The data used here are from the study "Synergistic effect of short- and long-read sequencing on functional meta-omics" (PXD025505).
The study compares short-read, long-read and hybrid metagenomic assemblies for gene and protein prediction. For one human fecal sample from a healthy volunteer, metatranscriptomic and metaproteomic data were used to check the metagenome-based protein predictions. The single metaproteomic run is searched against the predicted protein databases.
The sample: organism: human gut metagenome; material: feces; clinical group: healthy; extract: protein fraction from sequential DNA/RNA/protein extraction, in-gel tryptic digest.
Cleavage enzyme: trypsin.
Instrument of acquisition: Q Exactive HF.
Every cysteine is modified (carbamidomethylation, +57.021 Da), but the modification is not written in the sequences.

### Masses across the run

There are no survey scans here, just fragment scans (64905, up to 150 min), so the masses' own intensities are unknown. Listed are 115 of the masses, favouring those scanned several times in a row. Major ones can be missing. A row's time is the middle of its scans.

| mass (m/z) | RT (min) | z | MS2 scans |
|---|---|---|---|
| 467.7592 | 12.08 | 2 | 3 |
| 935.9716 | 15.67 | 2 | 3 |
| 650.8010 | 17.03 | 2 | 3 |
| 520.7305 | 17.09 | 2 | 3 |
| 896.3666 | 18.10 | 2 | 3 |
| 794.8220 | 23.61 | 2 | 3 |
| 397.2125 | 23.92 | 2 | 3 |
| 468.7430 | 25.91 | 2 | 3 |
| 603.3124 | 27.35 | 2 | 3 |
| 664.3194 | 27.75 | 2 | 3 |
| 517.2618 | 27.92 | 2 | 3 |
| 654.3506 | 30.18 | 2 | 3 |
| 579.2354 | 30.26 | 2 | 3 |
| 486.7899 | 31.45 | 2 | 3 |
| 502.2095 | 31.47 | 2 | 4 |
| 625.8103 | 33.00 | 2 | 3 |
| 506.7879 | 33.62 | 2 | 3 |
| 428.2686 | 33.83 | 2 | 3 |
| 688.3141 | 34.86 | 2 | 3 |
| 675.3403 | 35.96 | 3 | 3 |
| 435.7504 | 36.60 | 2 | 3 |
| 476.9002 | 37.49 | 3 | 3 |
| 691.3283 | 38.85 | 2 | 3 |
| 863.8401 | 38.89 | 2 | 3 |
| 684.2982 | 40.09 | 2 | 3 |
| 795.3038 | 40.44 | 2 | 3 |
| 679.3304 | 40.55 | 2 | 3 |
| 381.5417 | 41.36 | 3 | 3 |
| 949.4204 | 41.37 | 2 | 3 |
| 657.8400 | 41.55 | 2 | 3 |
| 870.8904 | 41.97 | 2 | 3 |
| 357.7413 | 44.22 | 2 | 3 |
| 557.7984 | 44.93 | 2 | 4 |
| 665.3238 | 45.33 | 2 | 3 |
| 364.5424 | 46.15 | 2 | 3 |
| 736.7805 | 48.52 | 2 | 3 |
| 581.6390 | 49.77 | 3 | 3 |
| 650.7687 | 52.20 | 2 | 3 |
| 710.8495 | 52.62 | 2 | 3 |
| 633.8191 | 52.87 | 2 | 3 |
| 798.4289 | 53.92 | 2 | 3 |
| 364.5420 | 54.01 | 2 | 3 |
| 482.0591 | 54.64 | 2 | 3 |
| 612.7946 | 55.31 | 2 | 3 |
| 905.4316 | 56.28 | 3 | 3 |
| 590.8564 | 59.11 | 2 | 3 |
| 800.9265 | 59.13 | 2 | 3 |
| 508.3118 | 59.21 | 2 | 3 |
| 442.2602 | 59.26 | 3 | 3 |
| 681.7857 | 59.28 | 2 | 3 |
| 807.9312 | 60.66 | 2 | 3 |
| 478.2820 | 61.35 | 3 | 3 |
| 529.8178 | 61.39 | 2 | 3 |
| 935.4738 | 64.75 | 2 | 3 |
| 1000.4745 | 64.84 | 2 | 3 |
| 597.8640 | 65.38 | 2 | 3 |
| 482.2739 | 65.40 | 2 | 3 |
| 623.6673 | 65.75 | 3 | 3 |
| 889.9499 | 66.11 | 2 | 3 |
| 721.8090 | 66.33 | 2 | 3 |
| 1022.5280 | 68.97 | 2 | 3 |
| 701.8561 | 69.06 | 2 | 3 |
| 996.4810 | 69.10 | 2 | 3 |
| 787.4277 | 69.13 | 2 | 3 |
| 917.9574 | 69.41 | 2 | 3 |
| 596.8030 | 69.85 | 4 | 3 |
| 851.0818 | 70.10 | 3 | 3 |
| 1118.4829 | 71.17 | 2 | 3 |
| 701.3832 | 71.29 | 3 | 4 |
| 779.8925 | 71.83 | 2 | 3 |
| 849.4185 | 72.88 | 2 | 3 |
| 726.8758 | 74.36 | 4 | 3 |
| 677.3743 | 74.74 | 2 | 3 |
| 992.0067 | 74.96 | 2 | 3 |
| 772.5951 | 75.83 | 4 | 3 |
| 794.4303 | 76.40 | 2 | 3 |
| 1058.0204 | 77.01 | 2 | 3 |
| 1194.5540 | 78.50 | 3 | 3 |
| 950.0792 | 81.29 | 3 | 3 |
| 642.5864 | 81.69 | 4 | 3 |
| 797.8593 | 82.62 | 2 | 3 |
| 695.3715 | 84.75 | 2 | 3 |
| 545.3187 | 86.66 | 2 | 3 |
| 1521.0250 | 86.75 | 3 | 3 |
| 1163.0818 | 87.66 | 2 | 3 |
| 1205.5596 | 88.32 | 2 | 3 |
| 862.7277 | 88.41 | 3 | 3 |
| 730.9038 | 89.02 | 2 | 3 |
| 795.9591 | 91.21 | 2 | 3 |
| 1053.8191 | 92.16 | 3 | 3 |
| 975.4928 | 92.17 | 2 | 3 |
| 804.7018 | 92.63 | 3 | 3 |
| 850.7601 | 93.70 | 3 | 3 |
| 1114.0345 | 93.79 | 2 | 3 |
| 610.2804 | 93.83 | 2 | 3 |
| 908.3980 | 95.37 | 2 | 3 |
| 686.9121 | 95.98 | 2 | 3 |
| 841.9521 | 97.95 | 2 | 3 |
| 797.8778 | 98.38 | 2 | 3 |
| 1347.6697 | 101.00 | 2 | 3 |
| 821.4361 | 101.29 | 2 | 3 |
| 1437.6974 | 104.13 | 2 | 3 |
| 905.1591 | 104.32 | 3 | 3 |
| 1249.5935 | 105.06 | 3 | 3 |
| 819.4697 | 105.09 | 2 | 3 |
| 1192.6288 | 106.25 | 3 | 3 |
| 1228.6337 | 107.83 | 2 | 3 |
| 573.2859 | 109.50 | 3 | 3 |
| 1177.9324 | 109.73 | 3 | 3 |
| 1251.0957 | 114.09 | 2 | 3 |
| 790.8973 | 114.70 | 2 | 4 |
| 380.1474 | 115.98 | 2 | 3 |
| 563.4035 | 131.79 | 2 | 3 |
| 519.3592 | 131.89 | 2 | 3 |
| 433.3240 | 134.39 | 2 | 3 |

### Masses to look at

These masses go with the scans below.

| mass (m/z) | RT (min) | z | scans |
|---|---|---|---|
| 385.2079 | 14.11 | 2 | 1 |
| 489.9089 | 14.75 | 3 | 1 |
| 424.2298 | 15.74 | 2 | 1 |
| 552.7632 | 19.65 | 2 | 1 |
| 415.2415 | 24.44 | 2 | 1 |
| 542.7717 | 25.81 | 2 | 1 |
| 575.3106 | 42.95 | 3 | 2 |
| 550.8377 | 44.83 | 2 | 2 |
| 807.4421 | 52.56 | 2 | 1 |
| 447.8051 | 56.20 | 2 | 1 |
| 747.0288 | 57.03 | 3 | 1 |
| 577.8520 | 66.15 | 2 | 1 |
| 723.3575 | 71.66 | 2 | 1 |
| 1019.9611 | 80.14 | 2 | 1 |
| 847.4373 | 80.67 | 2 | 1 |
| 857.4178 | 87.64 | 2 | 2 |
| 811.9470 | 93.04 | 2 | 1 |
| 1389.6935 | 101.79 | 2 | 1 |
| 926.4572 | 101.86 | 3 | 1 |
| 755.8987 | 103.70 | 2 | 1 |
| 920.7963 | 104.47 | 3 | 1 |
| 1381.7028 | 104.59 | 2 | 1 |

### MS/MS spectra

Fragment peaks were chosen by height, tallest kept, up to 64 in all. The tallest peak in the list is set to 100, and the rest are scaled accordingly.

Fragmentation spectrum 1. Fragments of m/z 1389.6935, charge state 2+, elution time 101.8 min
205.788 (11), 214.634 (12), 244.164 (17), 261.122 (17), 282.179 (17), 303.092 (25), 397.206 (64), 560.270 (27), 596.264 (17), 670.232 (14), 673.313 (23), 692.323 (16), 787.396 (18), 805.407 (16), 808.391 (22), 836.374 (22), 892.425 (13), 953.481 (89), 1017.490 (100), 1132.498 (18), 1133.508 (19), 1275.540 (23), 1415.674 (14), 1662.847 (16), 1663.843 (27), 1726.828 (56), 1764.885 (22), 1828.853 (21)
Assignments: y(2) at 244.164, y(6) at 692.323, y(7) at 805.407, y(9) at 1017.490, y(10) at 1132.498, y(13) at 1415.674, y(16) at 1726.828, b(2) at 261.122, b(5) at 560.270, b(7) at 836.374, y(7)-H2O at 787.396, y(9)-CH4SO at 953.481, y(16)-CH4SO at 1662.847, PIA internal at 282.179, PIAD internal at 397.206, PIADFE internal at 673.313, y(10) isotope at 1133.508, y(16)-CH4SO isotope at 1663.843
Sequence: YPIADFEITPDVAIVDPDLAETM[Oxidation]PK as its M+2 isotope, 0.90

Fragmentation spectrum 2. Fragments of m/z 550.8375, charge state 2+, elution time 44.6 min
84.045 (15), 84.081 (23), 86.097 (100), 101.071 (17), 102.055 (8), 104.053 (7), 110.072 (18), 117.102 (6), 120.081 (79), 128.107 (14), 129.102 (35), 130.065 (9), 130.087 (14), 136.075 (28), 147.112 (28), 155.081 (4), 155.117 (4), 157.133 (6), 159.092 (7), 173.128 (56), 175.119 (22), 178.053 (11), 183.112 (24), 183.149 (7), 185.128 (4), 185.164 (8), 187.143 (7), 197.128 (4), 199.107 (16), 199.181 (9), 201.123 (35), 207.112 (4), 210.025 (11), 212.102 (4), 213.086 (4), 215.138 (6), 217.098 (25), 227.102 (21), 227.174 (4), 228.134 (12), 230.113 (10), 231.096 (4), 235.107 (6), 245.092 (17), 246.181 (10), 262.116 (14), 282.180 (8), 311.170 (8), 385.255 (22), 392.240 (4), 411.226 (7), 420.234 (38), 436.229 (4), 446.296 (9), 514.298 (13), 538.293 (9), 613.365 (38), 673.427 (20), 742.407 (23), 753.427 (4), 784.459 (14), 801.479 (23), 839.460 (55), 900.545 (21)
Assignments: y(1) at 147.112, y(2) at 246.181, y(4) at 446.296, y(6) at 673.427, y(7) at 801.479, y(8) at 900.545, b(2) at 201.123, y(1)-H2O at 129.102, y(1)-NH3 at 130.087, y(7)-NH3 at 784.459, y(7)-H2O 2+ at 392.240, b(2)-H2O at 183.112, b(3)-H2O at 282.180, b(4)-NH3 at 411.226, a(2) at 173.128, imm. Q-NH3 at 84.045, imm. K-NH3 at 84.081, imm. L/I at 86.097, imm. Q at 101.071
Sequence: VTVQNLTVVK, 0.99

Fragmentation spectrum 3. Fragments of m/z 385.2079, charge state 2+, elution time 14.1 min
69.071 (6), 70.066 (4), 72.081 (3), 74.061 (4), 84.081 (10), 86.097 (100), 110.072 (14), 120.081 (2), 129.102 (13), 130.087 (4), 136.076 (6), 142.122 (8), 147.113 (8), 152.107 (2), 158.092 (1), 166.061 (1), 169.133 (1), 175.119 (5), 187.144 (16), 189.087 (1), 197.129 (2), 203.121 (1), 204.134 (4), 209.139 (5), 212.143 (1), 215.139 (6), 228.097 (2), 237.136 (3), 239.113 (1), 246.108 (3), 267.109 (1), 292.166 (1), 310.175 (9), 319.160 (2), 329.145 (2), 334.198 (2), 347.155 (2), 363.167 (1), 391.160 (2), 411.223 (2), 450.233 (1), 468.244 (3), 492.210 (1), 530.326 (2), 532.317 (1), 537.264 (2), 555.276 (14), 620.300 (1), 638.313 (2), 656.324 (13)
Assignments: y(1) at 147.113, y(2) at 310.175, y(3) at 411.223, y(4) at 468.244, y(5) at 555.276, y(6) at 656.324, b(2) at 215.139, y(1)-H2O at 129.102, y(1)-NH3 at 130.087, y(2)-H2O at 292.166, y(4)-H2O at 450.233, y(5)-H2O at 537.264, y(6)-H2O at 638.313, b(2)-H2O at 197.129, a(2) at 187.144, TS internal at 189.087, TSG-H2O internal at 228.097, TSG internal at 246.108, TSGT internal at 347.155, imm. T at 74.061, imm. K-NH3 at 84.081, imm. L/I at 86.097, imm. Y at 136.076
Sequence: ITSGTYK, 0.99

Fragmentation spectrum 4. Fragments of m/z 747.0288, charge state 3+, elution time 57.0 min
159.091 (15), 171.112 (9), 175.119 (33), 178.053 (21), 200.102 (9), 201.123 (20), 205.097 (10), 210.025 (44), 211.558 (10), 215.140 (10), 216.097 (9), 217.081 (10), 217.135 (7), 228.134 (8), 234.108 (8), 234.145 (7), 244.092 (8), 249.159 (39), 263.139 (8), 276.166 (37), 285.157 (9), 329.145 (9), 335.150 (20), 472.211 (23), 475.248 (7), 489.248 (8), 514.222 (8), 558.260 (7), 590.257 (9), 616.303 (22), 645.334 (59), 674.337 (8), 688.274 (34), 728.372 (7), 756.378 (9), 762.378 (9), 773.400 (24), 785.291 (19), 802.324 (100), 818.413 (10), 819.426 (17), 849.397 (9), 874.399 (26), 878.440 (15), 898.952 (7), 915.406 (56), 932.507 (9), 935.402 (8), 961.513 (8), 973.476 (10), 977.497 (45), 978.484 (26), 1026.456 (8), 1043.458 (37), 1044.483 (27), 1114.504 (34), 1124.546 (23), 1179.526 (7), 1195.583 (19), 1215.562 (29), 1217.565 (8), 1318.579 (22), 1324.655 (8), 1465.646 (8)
Assignments: y(1) at 175.119, y(2) at 335.150, y(3) at 472.211, y(5) at 688.274, y(6) at 802.324, y(7) at 915.406, y(8) at 1043.458, y(9) at 1114.504, y(11) at 1318.579, y(12) at 1465.646, b(6) at 674.337, b(7) at 773.400, b(9) at 977.497, b(9) 2+ at 489.248, b(10) at 1124.546, b(11) at 1195.583, b(15) 2+ at 819.426, y(6)-NH3 at 785.291, y(8)-NH3 at 1026.456, b(7)-NH3 at 756.378, AQ internal at 200.102, FG internal at 205.097, LT internal at 215.140, TD internal at 217.081, IN internal at 228.134
Sequence: KLTDSEVFGFAQINSEHCR as its M+1 isotope, 0.99

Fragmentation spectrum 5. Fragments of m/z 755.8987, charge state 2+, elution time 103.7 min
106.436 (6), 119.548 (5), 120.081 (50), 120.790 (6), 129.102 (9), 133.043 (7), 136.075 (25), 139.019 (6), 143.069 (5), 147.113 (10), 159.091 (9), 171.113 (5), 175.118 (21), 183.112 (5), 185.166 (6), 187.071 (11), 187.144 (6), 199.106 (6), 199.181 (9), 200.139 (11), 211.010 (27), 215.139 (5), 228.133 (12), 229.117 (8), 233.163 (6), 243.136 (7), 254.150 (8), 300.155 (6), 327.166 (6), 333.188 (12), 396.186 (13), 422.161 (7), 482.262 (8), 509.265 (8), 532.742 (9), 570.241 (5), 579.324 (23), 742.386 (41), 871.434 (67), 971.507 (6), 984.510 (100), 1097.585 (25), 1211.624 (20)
Assignments: y(1) at 175.118, y(3) at 333.188, y(5) at 579.324, y(6) at 742.386, y(7) at 871.434, y(8) at 984.510, y(9) at 1097.585, b(2) at 187.071, b(3) at 300.155, b(4)-H2O at 396.186, b(5)-H2O at 509.265, GL internal at 171.113, LN-CO internal at 200.139, LN internal at 228.133, imm. F at 120.081, imm. Y at 136.075
Sequence: EGLNILEYFVSAR, 0.99

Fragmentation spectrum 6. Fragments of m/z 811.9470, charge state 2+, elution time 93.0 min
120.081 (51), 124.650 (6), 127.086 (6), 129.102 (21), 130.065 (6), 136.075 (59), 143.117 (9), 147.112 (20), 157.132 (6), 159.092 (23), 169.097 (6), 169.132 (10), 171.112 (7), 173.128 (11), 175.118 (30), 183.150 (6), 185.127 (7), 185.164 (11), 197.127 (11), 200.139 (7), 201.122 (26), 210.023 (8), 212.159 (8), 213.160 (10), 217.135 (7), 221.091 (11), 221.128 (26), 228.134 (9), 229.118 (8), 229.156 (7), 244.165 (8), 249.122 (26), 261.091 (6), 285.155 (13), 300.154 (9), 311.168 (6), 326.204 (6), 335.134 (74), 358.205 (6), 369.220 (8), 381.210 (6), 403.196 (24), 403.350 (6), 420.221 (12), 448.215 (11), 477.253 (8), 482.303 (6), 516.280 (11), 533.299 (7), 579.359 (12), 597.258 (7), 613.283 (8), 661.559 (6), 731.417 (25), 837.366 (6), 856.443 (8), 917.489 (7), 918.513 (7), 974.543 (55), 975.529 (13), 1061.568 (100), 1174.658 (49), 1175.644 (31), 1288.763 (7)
Assignments: y(1) at 175.118, y(6) at 731.417, y(9) at 974.543, y(10) at 1061.568, y(11) at 1174.658, b(2) at 221.091, b(3) at 335.134, b(4) at 448.215, y(3)-NH3 at 358.205, a(4) at 420.221, LS-CO internal at 173.128, NL-CO internal at 200.139, LS internal at 201.122, NL internal at 228.134, GNL internal at 285.155, imm. Y at 136.075, imm. W at 159.092
Sequence: YGNLLSGSVGWIISR as its M+1 isotope, 0.99

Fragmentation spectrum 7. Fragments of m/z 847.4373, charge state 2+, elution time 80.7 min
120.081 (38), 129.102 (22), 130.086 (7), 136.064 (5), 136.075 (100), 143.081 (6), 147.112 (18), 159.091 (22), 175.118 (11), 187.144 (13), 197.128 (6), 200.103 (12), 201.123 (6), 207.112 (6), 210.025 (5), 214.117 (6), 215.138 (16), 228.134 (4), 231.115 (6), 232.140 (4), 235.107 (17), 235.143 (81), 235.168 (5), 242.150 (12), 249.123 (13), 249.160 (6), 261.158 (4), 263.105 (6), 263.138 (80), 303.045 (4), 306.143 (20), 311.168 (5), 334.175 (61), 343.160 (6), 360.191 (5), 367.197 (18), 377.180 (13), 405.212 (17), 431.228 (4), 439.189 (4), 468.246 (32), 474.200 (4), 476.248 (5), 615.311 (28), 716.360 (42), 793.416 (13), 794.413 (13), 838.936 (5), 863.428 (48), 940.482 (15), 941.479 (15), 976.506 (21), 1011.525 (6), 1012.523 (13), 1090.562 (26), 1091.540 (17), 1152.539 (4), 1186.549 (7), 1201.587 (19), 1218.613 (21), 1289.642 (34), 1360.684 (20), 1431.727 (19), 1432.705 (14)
Assignments: y(1) at 147.112, y(3) at 367.197, y(4) at 468.246, y(5) at 615.311, y(6) at 716.360, y(7) at 863.428, y(8) at 976.506, y(9) at 1090.562, y(10) at 1218.613, y(11) at 1289.642, y(12) at 1360.684, y(13) at 1431.727, b(2) at 263.138, b(3) at 334.175, b(4) at 405.212, b(5) at 476.248, y(1)-H2O at 129.102, y(1)-NH3 at 130.086, y(10)-NH3 at 1201.587, a(2) at 235.143, AA internal at 143.081, AQ internal at 200.103, YA-CO internal at 207.112, AAA internal at 214.117, NL internal at 228.134, YA internal at 235.107, FT internal at 249.123, LF internal at 261.158, YAA internal at 306.143, YAAA internal at 377.180, imm. F at 120.081, imm. Y at 136.075
Sequence: VYAAAQNLFTFTGYK, 0.99

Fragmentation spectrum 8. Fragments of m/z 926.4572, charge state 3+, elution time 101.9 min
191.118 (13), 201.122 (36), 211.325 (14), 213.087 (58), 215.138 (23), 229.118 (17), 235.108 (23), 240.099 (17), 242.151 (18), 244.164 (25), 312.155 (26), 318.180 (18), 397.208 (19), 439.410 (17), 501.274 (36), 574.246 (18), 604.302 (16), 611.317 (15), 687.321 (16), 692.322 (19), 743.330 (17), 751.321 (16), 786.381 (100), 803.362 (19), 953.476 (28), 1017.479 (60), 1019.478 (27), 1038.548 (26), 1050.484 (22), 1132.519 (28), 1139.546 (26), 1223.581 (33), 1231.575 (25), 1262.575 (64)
Assignments: y(2) at 244.164, y(6) at 692.322, y(9) at 1017.479, y(10) at 1132.519, y(11) at 1231.575, b(9) at 1050.484, b(11) at 1262.575, PDV internal at 312.155
Sequence: YPIADFEITPDVAIVDPDLAETM[Oxidation]PK as its M+1 isotope, 0.90

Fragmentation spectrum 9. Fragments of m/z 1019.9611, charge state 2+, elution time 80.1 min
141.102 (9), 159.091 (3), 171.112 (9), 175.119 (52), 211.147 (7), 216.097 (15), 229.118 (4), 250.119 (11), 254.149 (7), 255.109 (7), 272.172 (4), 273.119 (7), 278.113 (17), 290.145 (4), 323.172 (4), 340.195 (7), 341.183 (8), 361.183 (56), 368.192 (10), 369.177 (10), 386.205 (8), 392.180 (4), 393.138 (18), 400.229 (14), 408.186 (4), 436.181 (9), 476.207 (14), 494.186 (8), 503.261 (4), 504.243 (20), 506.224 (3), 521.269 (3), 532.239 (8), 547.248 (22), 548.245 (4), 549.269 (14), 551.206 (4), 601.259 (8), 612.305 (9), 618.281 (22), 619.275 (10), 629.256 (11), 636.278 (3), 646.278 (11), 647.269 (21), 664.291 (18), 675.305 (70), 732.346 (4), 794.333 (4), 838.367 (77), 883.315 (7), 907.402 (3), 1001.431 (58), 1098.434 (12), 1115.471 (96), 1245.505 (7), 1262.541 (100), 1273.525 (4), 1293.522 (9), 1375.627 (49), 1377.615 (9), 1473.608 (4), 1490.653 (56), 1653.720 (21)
Assignments: y(1) at 175.119, y(2) at 290.145, y(3) at 361.183, y(4) at 476.207, y(5) at 547.248, y(6) at 618.281, y(7) at 675.305, y(8) at 838.367, y(9) at 1001.431, y(10) at 1115.471, y(11) at 1262.541, y(12) at 1375.627, y(13) at 1490.653, y(14) at 1653.720, b(2) at 171.112, b(4) at 386.205, b(5) at 549.269, b(6) at 664.291, y(2)-NH3 at 273.119, y(6)-NH3 at 601.259, y(10)-NH3 at 1098.434, y(11)-NH3 at 1245.505, y(13)-NH3 at 1473.608, b(3)-H2O at 254.149, b(4)-H2O at 368.192, b(4)-NH3 at 369.177, b(5)-NH3 at 532.239, b(6)-H2O at 646.278, b(6)-NH3 at 647.269, a(5) at 521.269, TN internal at 216.097, DL internal at 229.118, NY-CO internal at 250.119, NY internal at 278.113, YDL internal at 392.180, NYD internal at 393.138, GTNY internal at 436.181, TNYD internal at 494.186, NYDL internal at 506.224
Sequence: LGTNYDLFNYYGAADADR, 0.99

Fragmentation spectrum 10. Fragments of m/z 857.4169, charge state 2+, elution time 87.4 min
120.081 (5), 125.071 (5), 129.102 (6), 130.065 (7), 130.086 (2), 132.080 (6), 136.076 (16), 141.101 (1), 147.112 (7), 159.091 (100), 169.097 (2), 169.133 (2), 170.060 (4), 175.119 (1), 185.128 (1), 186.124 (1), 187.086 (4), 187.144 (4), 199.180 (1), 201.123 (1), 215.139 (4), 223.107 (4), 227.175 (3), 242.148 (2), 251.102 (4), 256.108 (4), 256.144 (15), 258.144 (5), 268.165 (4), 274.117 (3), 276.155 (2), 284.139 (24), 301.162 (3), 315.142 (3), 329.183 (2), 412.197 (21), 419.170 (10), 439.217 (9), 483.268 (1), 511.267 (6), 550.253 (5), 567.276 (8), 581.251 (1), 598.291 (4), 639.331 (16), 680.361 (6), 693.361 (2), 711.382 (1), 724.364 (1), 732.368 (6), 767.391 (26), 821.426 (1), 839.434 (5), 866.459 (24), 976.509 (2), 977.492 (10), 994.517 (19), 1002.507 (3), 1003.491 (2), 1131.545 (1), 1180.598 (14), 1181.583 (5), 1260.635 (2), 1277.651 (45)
Assignments: y(1) at 147.112, y(2) at 276.155, y(3) at 439.217, y(4) at 567.276, y(5) at 680.361, y(6) at 767.391, y(7) at 866.459, y(8) at 994.517, y(9) at 1180.598, y(10) at 1277.651, y(10) 2+ at 639.331, y(11) 2+ at 732.368, b(2) at 251.102, y(1)-H2O at 129.102, y(1)-NH3 at 130.086, y(2)-H2O at 258.144, y(4)-NH3 at 550.253, y(8)-H2O at 976.509, y(8)-NH3 at 977.492, b(3)-H2O at 419.170, a(2) at 223.107, SL internal at 201.123, LQ internal at 242.148, SW-H2O internal at 256.108, WP-CO internal at 256.144, SW internal at 274.117, WP internal at 284.139, WQ internal at 315.142, SLQ internal at 329.183, PWQ internal at 412.197, PWQV internal at 511.267, PWQVSL internal at 711.382, imm. Y at 136.076, imm. W at 159.091
Sequence: YSWPWQVSLQYEK, 0.99

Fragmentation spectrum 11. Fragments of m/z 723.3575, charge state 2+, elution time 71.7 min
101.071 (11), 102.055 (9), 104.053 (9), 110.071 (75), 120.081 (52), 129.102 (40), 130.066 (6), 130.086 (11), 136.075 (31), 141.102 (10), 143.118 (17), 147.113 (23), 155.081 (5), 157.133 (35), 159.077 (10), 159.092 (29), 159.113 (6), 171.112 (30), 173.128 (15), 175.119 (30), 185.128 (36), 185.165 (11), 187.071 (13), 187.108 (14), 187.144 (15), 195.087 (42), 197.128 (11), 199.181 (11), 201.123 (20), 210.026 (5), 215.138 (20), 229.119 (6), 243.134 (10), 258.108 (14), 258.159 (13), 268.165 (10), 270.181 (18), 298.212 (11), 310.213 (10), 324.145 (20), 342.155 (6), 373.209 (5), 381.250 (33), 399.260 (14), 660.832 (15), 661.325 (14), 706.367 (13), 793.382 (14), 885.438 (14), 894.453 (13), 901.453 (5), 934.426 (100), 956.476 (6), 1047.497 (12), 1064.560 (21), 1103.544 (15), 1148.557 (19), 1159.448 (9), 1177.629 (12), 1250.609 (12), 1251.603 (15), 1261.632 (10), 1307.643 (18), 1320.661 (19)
Assignments: y(1) at 175.119, y(7) at 885.438, y(8) at 956.476, y(9) at 1103.544, y(10) at 1250.609, y(11) at 1307.643, b(2) at 195.087, b(3) at 342.155, b(6) 2+ at 324.145, imm. E at 102.055, imm. H at 110.071, imm. F at 120.081, imm. Y at 136.075, y(10) isotope at 1251.603
Sequence: HGFFASYEAFIR as its M+1 isotope, 0.99

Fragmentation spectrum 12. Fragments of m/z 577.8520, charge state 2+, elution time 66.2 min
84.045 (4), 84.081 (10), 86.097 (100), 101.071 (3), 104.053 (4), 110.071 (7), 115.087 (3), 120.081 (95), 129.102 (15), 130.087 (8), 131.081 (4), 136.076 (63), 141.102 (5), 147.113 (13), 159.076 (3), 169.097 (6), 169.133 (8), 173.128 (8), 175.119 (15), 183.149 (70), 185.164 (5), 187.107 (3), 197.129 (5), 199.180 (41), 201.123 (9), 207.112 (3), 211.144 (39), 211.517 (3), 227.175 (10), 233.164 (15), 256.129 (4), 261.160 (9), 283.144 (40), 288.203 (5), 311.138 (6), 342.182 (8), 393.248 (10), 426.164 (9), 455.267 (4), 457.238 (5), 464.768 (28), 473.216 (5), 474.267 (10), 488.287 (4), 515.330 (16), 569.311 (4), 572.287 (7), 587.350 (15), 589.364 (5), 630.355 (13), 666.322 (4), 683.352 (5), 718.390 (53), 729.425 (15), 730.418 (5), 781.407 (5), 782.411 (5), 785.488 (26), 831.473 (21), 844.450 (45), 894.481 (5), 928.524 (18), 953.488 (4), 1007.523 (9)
Assignments: y(1) at 147.113, y(4) at 474.267, y(5) at 587.350, y(6) at 718.390, y(7) at 831.473, y(8) at 928.524, y(8) 2+ at 464.768, b(2) at 227.175, y(1)-H2O at 129.102, y(1)-NH3 at 130.087, y(4)-NH3 at 457.238, a(2) at 199.180, PLM internal at 342.182, IPLM internal at 455.267, MINN internal at 473.216, PLMIN internal at 569.311, PLMINN internal at 683.352, imm. K-NH3 at 84.081, imm. L/I at 86.097, imm. M at 104.053
Sequence: LIPLMINNVK, 0.99

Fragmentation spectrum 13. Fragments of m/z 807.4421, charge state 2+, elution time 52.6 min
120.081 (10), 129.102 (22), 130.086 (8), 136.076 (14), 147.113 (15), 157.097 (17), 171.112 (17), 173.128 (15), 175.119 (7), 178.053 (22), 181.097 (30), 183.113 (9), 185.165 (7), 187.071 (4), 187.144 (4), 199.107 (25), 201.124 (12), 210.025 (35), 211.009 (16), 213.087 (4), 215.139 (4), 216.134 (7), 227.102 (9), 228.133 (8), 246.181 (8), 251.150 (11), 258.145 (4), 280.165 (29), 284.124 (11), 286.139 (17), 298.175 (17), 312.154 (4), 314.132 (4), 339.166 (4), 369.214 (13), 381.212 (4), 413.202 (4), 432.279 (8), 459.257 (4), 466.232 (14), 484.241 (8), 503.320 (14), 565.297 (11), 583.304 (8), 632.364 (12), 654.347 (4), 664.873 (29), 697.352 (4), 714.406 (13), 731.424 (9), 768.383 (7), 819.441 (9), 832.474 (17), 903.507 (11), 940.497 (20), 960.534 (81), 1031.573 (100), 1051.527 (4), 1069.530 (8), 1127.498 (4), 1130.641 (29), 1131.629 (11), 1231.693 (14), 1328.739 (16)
Assignments: no assignments
Sequence: not identified

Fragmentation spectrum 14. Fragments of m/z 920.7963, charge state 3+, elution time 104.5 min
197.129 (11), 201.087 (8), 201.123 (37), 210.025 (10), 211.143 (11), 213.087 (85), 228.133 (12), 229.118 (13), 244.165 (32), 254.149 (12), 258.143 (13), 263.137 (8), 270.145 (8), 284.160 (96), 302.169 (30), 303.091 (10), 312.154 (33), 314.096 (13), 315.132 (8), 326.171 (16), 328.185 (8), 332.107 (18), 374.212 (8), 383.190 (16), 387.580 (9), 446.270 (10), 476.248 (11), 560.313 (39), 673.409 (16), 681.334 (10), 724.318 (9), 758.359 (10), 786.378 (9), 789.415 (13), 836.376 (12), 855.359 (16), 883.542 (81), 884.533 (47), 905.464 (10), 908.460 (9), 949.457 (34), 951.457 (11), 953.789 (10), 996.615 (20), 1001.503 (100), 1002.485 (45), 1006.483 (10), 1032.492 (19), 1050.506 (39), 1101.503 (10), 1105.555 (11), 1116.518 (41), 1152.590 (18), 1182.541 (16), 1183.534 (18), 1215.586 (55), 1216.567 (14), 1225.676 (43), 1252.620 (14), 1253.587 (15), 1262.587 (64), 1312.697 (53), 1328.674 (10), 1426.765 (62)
Assignments: y(2) at 244.165, y(4) at 476.248, y(7) at 789.415, y(9) at 1001.503, y(10) at 1116.518, y(11) at 1215.586, y(12) at 1328.674, b(3) at 374.212, b(7) at 836.376, b(8) at 949.457, b(9) at 1050.506, b(11) at 1262.587, b(9)-H2O at 1032.492, PDV internal at 312.154, PDL internal at 326.171, IVD internal at 328.185, PDVA internal at 383.190
Sequence: YPIADFEITPDVAIVDPDLAETMPK, 0.99

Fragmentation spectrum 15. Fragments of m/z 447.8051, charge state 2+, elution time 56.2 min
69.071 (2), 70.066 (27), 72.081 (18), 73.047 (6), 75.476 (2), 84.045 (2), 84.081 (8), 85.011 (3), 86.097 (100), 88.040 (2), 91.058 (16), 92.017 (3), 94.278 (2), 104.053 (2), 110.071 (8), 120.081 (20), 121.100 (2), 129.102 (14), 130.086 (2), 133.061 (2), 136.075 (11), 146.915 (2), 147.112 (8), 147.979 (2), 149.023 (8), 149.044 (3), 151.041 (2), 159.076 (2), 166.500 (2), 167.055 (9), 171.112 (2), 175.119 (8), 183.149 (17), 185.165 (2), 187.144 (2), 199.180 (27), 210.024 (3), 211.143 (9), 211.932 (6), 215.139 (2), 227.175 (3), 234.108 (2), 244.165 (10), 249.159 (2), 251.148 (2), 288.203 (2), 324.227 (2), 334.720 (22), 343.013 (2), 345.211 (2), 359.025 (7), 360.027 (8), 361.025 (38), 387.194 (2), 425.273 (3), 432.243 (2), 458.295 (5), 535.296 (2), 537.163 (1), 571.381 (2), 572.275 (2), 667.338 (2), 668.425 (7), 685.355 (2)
Assignments: y(1) at 147.112, y(2) at 244.165, y(3) at 345.211, y(4) at 458.295, y(5) at 571.381, y(6) at 668.425, y(6) 2+ at 334.720, b(2) at 227.175, b(3) at 324.227, y(1)-H2O at 129.102, y(1)-NH3 at 130.086, a(2) at 199.180, LP-CO internal at 183.149, IT-CO internal at 187.144, LP internal at 211.143, IT internal at 215.139, PIIT internal at 425.273, imm. P at 70.066, imm. K-NH3 at 84.081, imm. L/I at 86.097
Sequence: LLPIITPK, 0.99

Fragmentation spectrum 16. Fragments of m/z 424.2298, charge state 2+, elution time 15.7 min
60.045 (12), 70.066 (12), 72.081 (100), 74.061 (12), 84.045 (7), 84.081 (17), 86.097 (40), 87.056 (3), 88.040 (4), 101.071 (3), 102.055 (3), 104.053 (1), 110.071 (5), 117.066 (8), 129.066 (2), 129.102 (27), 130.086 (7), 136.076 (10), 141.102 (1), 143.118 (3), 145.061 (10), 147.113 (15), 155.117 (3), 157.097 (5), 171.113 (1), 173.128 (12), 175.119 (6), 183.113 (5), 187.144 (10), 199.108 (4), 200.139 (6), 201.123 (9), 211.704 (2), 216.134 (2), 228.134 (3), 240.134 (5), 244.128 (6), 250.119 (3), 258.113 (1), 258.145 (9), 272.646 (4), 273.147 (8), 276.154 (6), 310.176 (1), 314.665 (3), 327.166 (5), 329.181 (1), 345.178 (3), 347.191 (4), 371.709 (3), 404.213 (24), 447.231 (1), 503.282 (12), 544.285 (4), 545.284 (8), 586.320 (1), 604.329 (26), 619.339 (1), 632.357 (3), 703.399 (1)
Assignments: y(1) at 147.113, y(2) at 276.154, y(3) at 347.191, y(4) at 404.213, y(5) at 503.282, y(6) at 604.329, y(7) at 703.399, b(2) at 145.061, b(3) at 244.128, b(4) at 345.178, y(1)-H2O at 129.102, y(1)-NH3 at 130.086, y(2)-H2O at 258.145, y(3)-H2O at 329.181, y(6)-H2O at 586.320, y(8)-H2O 2+ at 371.709, b(4)-H2O at 327.166, a(1) at 60.045, a(2) at 117.066, a(3) at 216.134, GA-CO internal at 101.071, GA internal at 129.066, GV internal at 157.097, VT-CO internal at 173.128, VT-H2O internal at 183.113, VT internal at 201.123, VGA internal at 228.134, imm. V at 72.081, imm. T at 74.061, imm. E-H2O at 84.045, imm. K-NH3 at 84.081, imm. E at 102.055
Sequence: SGVTVGAEK, 0.99

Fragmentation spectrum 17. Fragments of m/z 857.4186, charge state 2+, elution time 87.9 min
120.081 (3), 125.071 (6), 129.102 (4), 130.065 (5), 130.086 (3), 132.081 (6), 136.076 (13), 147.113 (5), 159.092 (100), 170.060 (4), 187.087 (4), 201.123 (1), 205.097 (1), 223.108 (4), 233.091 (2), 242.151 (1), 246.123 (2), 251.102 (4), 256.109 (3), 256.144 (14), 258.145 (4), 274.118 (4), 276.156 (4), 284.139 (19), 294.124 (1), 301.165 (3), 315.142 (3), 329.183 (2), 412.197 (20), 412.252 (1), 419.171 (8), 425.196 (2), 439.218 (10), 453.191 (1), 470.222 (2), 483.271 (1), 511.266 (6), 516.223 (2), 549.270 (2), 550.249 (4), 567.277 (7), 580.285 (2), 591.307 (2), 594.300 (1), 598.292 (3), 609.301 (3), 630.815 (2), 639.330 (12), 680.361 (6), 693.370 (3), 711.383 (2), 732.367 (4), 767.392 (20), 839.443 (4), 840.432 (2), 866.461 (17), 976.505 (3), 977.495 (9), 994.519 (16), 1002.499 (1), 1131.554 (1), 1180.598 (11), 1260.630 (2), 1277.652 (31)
The same precursor as scan 10. The peaks in common include scan 10's y(5), y(6), y(7), y(8), y(9), y(10), y(10) 2+ and y(11) 2+.
Assignments: y(1) at 147.113, y(2) at 276.156, y(3) at 439.218, y(4) at 567.277, y(5) at 680.361, y(6) at 767.392, y(7) at 866.461, y(8) at 994.519, y(9) at 1180.598, y(10) at 1277.652, y(10) 2+ at 639.330, y(11) 2+ at 732.367, b(2) at 251.102, y(1)-H2O at 129.102, y(1)-NH3 at 130.086, y(2)-H2O at 258.145, y(4)-H2O at 549.270, y(4)-NH3 at 550.249, y(8)-H2O at 976.505, y(8)-NH3 at 977.495, y(10)-NH3 at 1260.630, y(10)-NH3 2+ at 630.815, b(2)-H2O at 233.091, b(3)-H2O at 419.171, b(4)-H2O at 516.223, a(2) at 223.108, SL internal at 201.123, LQ internal at 242.151, SW-CO internal at 246.123, SW-H2O internal at 256.109, WP-CO internal at 256.144, SW internal at 274.118, WP internal at 284.139, WQ internal at 315.142, SLQ internal at 329.183, PWQ internal at 412.197, PWQV internal at 511.266, PWQVSL internal at 711.383, imm. Y at 136.076, imm. W at 159.092
Sequence: YSWPWQVSLQYEK, 0.99

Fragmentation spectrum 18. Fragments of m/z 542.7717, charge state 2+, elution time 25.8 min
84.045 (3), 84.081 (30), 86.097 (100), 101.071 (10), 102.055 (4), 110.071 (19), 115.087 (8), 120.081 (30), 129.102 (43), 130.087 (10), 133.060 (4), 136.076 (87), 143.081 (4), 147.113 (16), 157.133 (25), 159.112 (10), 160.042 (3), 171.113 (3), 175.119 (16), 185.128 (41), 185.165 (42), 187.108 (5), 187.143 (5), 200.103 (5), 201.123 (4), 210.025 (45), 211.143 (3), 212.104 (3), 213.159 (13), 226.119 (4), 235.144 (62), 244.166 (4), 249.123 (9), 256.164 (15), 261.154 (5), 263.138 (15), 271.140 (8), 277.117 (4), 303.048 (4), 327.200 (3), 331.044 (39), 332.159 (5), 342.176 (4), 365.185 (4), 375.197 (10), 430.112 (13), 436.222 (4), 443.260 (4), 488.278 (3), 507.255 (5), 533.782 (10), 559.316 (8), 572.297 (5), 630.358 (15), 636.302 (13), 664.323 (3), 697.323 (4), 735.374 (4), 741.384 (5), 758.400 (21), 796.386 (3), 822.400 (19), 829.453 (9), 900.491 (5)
Assignments: y(1) at 147.113, y(3) at 365.185, y(4) at 436.222, y(5) at 507.255, y(6) at 636.302, y(7) at 735.374, y(8) at 822.400, b(2) at 263.138, y(1)-H2O at 129.102, y(1)-NH3 at 130.087, y(2)-NH3 at 201.123, y(5)-CH4SO at 443.260, y(8)-CH4SO at 758.400, b(3)-H2O at 332.159, a(2) at 235.144, imm. E-H2O at 84.045, imm. K-NH3 at 84.081, imm. E at 102.055, imm. Y at 136.076
Sequence: VYSVEAAM[Oxidation]AK, 0.99

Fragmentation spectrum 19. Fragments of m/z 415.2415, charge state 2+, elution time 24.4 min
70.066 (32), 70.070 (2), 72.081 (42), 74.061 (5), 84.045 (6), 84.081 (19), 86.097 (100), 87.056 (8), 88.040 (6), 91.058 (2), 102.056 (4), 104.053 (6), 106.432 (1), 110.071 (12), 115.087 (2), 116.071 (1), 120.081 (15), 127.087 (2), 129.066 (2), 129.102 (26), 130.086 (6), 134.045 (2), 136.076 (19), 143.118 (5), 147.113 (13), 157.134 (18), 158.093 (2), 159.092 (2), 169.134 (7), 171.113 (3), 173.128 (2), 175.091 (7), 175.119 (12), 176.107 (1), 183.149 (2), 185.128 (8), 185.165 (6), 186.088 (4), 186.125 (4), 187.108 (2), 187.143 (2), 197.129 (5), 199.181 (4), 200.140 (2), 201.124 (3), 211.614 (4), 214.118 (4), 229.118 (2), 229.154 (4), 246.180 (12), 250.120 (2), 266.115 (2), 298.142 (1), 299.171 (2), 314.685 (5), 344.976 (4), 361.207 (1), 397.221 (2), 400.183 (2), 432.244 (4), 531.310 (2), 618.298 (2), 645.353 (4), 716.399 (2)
Assignments: y(1) at 147.113, y(2) at 246.180, y(3) at 361.207, y(4) at 432.244, y(5) at 531.310, y(6) at 645.353, y(7) at 716.399, b(2) at 185.128, b(3) at 299.171, y(1)-H2O at 129.102, y(1)-NH3 at 130.086, y(2)-NH3 at 229.154, a(2) at 157.134, VA-CO internal at 143.118, AN-CO internal at 158.093, VA internal at 171.113, AN internal at 186.088, NV-CO internal at 186.125, NV internal at 214.118, NVAD internal at 400.183, imm. V at 72.081, imm. K-NH3 at 84.081, imm. L/I at 86.097, imm. N at 87.056, imm. D at 88.040
Sequence: LANVADVK, 0.98

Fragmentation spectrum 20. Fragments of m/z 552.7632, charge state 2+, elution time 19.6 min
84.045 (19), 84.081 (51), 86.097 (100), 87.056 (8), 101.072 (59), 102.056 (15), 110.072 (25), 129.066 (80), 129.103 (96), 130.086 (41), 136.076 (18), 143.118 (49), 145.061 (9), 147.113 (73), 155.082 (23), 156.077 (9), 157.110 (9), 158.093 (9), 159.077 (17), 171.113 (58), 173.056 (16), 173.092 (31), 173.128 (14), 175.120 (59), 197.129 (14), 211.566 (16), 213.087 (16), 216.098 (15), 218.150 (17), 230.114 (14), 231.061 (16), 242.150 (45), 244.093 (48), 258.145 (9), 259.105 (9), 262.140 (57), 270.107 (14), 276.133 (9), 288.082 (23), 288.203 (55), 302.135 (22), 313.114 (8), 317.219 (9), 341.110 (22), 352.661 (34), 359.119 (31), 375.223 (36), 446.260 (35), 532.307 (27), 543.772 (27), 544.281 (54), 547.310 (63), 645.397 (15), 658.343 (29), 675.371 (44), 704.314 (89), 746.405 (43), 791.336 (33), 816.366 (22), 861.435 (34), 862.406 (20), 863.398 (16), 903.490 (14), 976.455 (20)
Assignments: y(1) at 147.113, y(2) at 262.140, y(3) at 375.223, y(4) at 446.260, y(5) at 547.310, y(6) at 675.371, y(7) at 746.405, y(8) at 861.435, y(9) at 976.455, b(2) at 129.066, b(3) at 244.093, b(4) at 359.119, y(1)-H2O at 129.103, y(1)-NH3 at 130.086, y(6)-NH3 at 658.343, b(4)-H2O at 341.110, a(2) at 101.072, a(3) at 216.098, GD-CO internal at 145.061, TA-H2O internal at 155.082, GD internal at 173.056, TA internal at 173.092, QT internal at 230.114, DD internal at 231.061, GDD internal at 288.082, imm. Q-NH3 at 84.045, imm. K-NH3 at 84.081, imm. L/I at 86.097
Sequence: AGDDAQTALDK, 0.99

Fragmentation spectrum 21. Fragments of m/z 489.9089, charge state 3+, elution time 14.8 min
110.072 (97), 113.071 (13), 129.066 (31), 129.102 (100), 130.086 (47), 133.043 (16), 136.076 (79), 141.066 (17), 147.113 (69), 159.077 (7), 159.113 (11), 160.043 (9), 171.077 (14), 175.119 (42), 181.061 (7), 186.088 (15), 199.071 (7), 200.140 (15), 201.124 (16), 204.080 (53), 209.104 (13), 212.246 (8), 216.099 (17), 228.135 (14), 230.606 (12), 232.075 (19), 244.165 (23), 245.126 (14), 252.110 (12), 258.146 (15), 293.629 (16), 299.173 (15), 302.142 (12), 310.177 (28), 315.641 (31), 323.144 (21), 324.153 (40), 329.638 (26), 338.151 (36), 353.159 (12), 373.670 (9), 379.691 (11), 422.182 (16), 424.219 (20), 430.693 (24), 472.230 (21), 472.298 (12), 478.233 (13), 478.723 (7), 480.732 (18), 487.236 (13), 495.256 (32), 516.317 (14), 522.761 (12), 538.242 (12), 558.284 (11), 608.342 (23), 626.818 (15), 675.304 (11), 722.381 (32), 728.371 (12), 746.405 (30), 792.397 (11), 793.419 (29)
Assignments: y(1) at 147.113, y(2) at 310.177, y(3) at 424.219, y(4) at 495.256, y(5) at 608.342, y(6) at 722.381, y(7) at 793.419, y(10) 2+ at 558.284, y(11) 2+ at 626.818, b(2) at 216.099, b(3) at 353.159, b(5) at 538.242, b(6) at 675.304, b(6) 2+ at 338.151, b(7) 2+ at 373.670, b(8) 2+ at 430.693, b(9) 2+ at 487.236, b(10) 2+ at 522.761, y(1)-H2O at 129.102, y(1)-NH3 at 130.086, y(4)-NH3 at 478.233, b(2)-NH3 at 199.071, b(6)-NH3 2+ at 329.638, b(8)-NH3 2+ at 422.182, b(9)-NH3 2+ at 478.723, AN internal at 186.088, NL-CO internal at 200.140, HA internal at 209.104, NL internal at 228.135, NH internal at 252.110, ANL internal at 299.173, imm. H at 110.072, imm. Y at 136.076
Sequence: TNHANHANLANYK, 0.99

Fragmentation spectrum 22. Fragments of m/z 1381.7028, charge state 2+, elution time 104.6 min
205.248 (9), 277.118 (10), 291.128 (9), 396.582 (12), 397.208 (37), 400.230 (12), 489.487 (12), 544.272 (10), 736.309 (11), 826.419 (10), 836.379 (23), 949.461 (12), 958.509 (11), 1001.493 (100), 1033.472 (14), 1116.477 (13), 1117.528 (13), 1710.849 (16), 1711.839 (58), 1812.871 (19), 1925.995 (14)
Assignments: y(9) at 1001.493, y(16) at 1710.849, b(7) at 836.379, b(8) at 949.461, PIAD internal at 397.208, y(16) isotope at 1711.839
Sequence: YPIADFEITPDVAIVDPDLAETMPK as its M+2 isotope, 0.60

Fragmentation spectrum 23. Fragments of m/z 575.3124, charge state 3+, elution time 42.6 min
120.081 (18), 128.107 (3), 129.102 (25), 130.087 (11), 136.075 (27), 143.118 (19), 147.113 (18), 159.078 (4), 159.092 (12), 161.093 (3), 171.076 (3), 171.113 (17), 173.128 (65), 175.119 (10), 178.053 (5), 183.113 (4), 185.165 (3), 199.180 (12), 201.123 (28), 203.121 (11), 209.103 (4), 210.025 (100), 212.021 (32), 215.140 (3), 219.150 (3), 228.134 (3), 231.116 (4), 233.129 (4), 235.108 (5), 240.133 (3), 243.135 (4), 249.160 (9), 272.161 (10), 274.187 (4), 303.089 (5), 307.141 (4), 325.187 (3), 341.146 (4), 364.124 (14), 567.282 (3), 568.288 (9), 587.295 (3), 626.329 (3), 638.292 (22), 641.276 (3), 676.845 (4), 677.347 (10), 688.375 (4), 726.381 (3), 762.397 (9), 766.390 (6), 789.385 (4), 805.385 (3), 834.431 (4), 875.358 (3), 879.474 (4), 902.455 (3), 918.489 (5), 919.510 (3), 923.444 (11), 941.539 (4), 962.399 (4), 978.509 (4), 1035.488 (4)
Assignments: y(1) at 147.113, y(2) at 307.141, y(5) at 638.292, y(6) at 766.390, y(7) at 879.474, y(11) 2+ at 626.329, y(12) 2+ at 676.845, y(13) 2+ at 726.381, b(2) at 201.123, b(3) at 272.161, y(1)-H2O at 129.102, y(1)-NH3 at 130.087, b(2)-H2O at 183.113, a(2) at 173.128, imm. Y at 136.075, y(12) 2+ isotope at 677.347
Sequence: TVAVTGSEVLKPAYCK as its M+1 isotope, 0.99

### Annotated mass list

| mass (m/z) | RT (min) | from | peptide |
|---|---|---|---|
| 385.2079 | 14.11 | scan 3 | ITSGTYK |
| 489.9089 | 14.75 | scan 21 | TNHANHANLANYK |
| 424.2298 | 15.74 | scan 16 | SGVTVGAEK |
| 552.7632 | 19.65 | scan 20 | AGDDAQTALDK |
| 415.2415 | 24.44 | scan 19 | LANVADVK |
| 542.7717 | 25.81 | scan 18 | VYSVEAAM[Oxidation]AK |
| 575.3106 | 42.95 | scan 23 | TVAVTGSEVLKPAYCK as its M+1 isotope |
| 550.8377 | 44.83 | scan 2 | VTVQNLTVVK |
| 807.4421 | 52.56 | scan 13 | no label |
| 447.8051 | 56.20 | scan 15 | LLPIITPK |
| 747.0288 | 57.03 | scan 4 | KLTDSEVFGFAQINSEHCR as its M+1 isotope |
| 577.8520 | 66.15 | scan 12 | LIPLMINNVK |
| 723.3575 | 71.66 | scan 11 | HGFFASYEAFIR as its M+1 isotope |
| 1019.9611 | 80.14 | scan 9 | LGTNYDLFNYYGAADADR |
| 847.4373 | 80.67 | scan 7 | VYAAAQNLFTFTGYK |
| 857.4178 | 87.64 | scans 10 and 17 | YSWPWQVSLQYEK |
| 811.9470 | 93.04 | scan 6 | YGNLLSGSVGWIISR as its M+1 isotope |
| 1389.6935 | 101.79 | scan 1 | YPIADFEITPDVAIVDPDLAETM[Oxidation]PK as its M+2 isotope |
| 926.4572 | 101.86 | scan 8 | YPIADFEITPDVAIVDPDLAETM[Oxidation]PK as its M+1 isotope |
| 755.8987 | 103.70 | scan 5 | EGLNILEYFVSAR |
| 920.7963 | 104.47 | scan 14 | YPIADFEITPDVAIVDPDLAETMPK |
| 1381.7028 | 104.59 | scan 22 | YPIADFEITPDVAIVDPDLAETMPK as its M+2 isotope (uncertain) |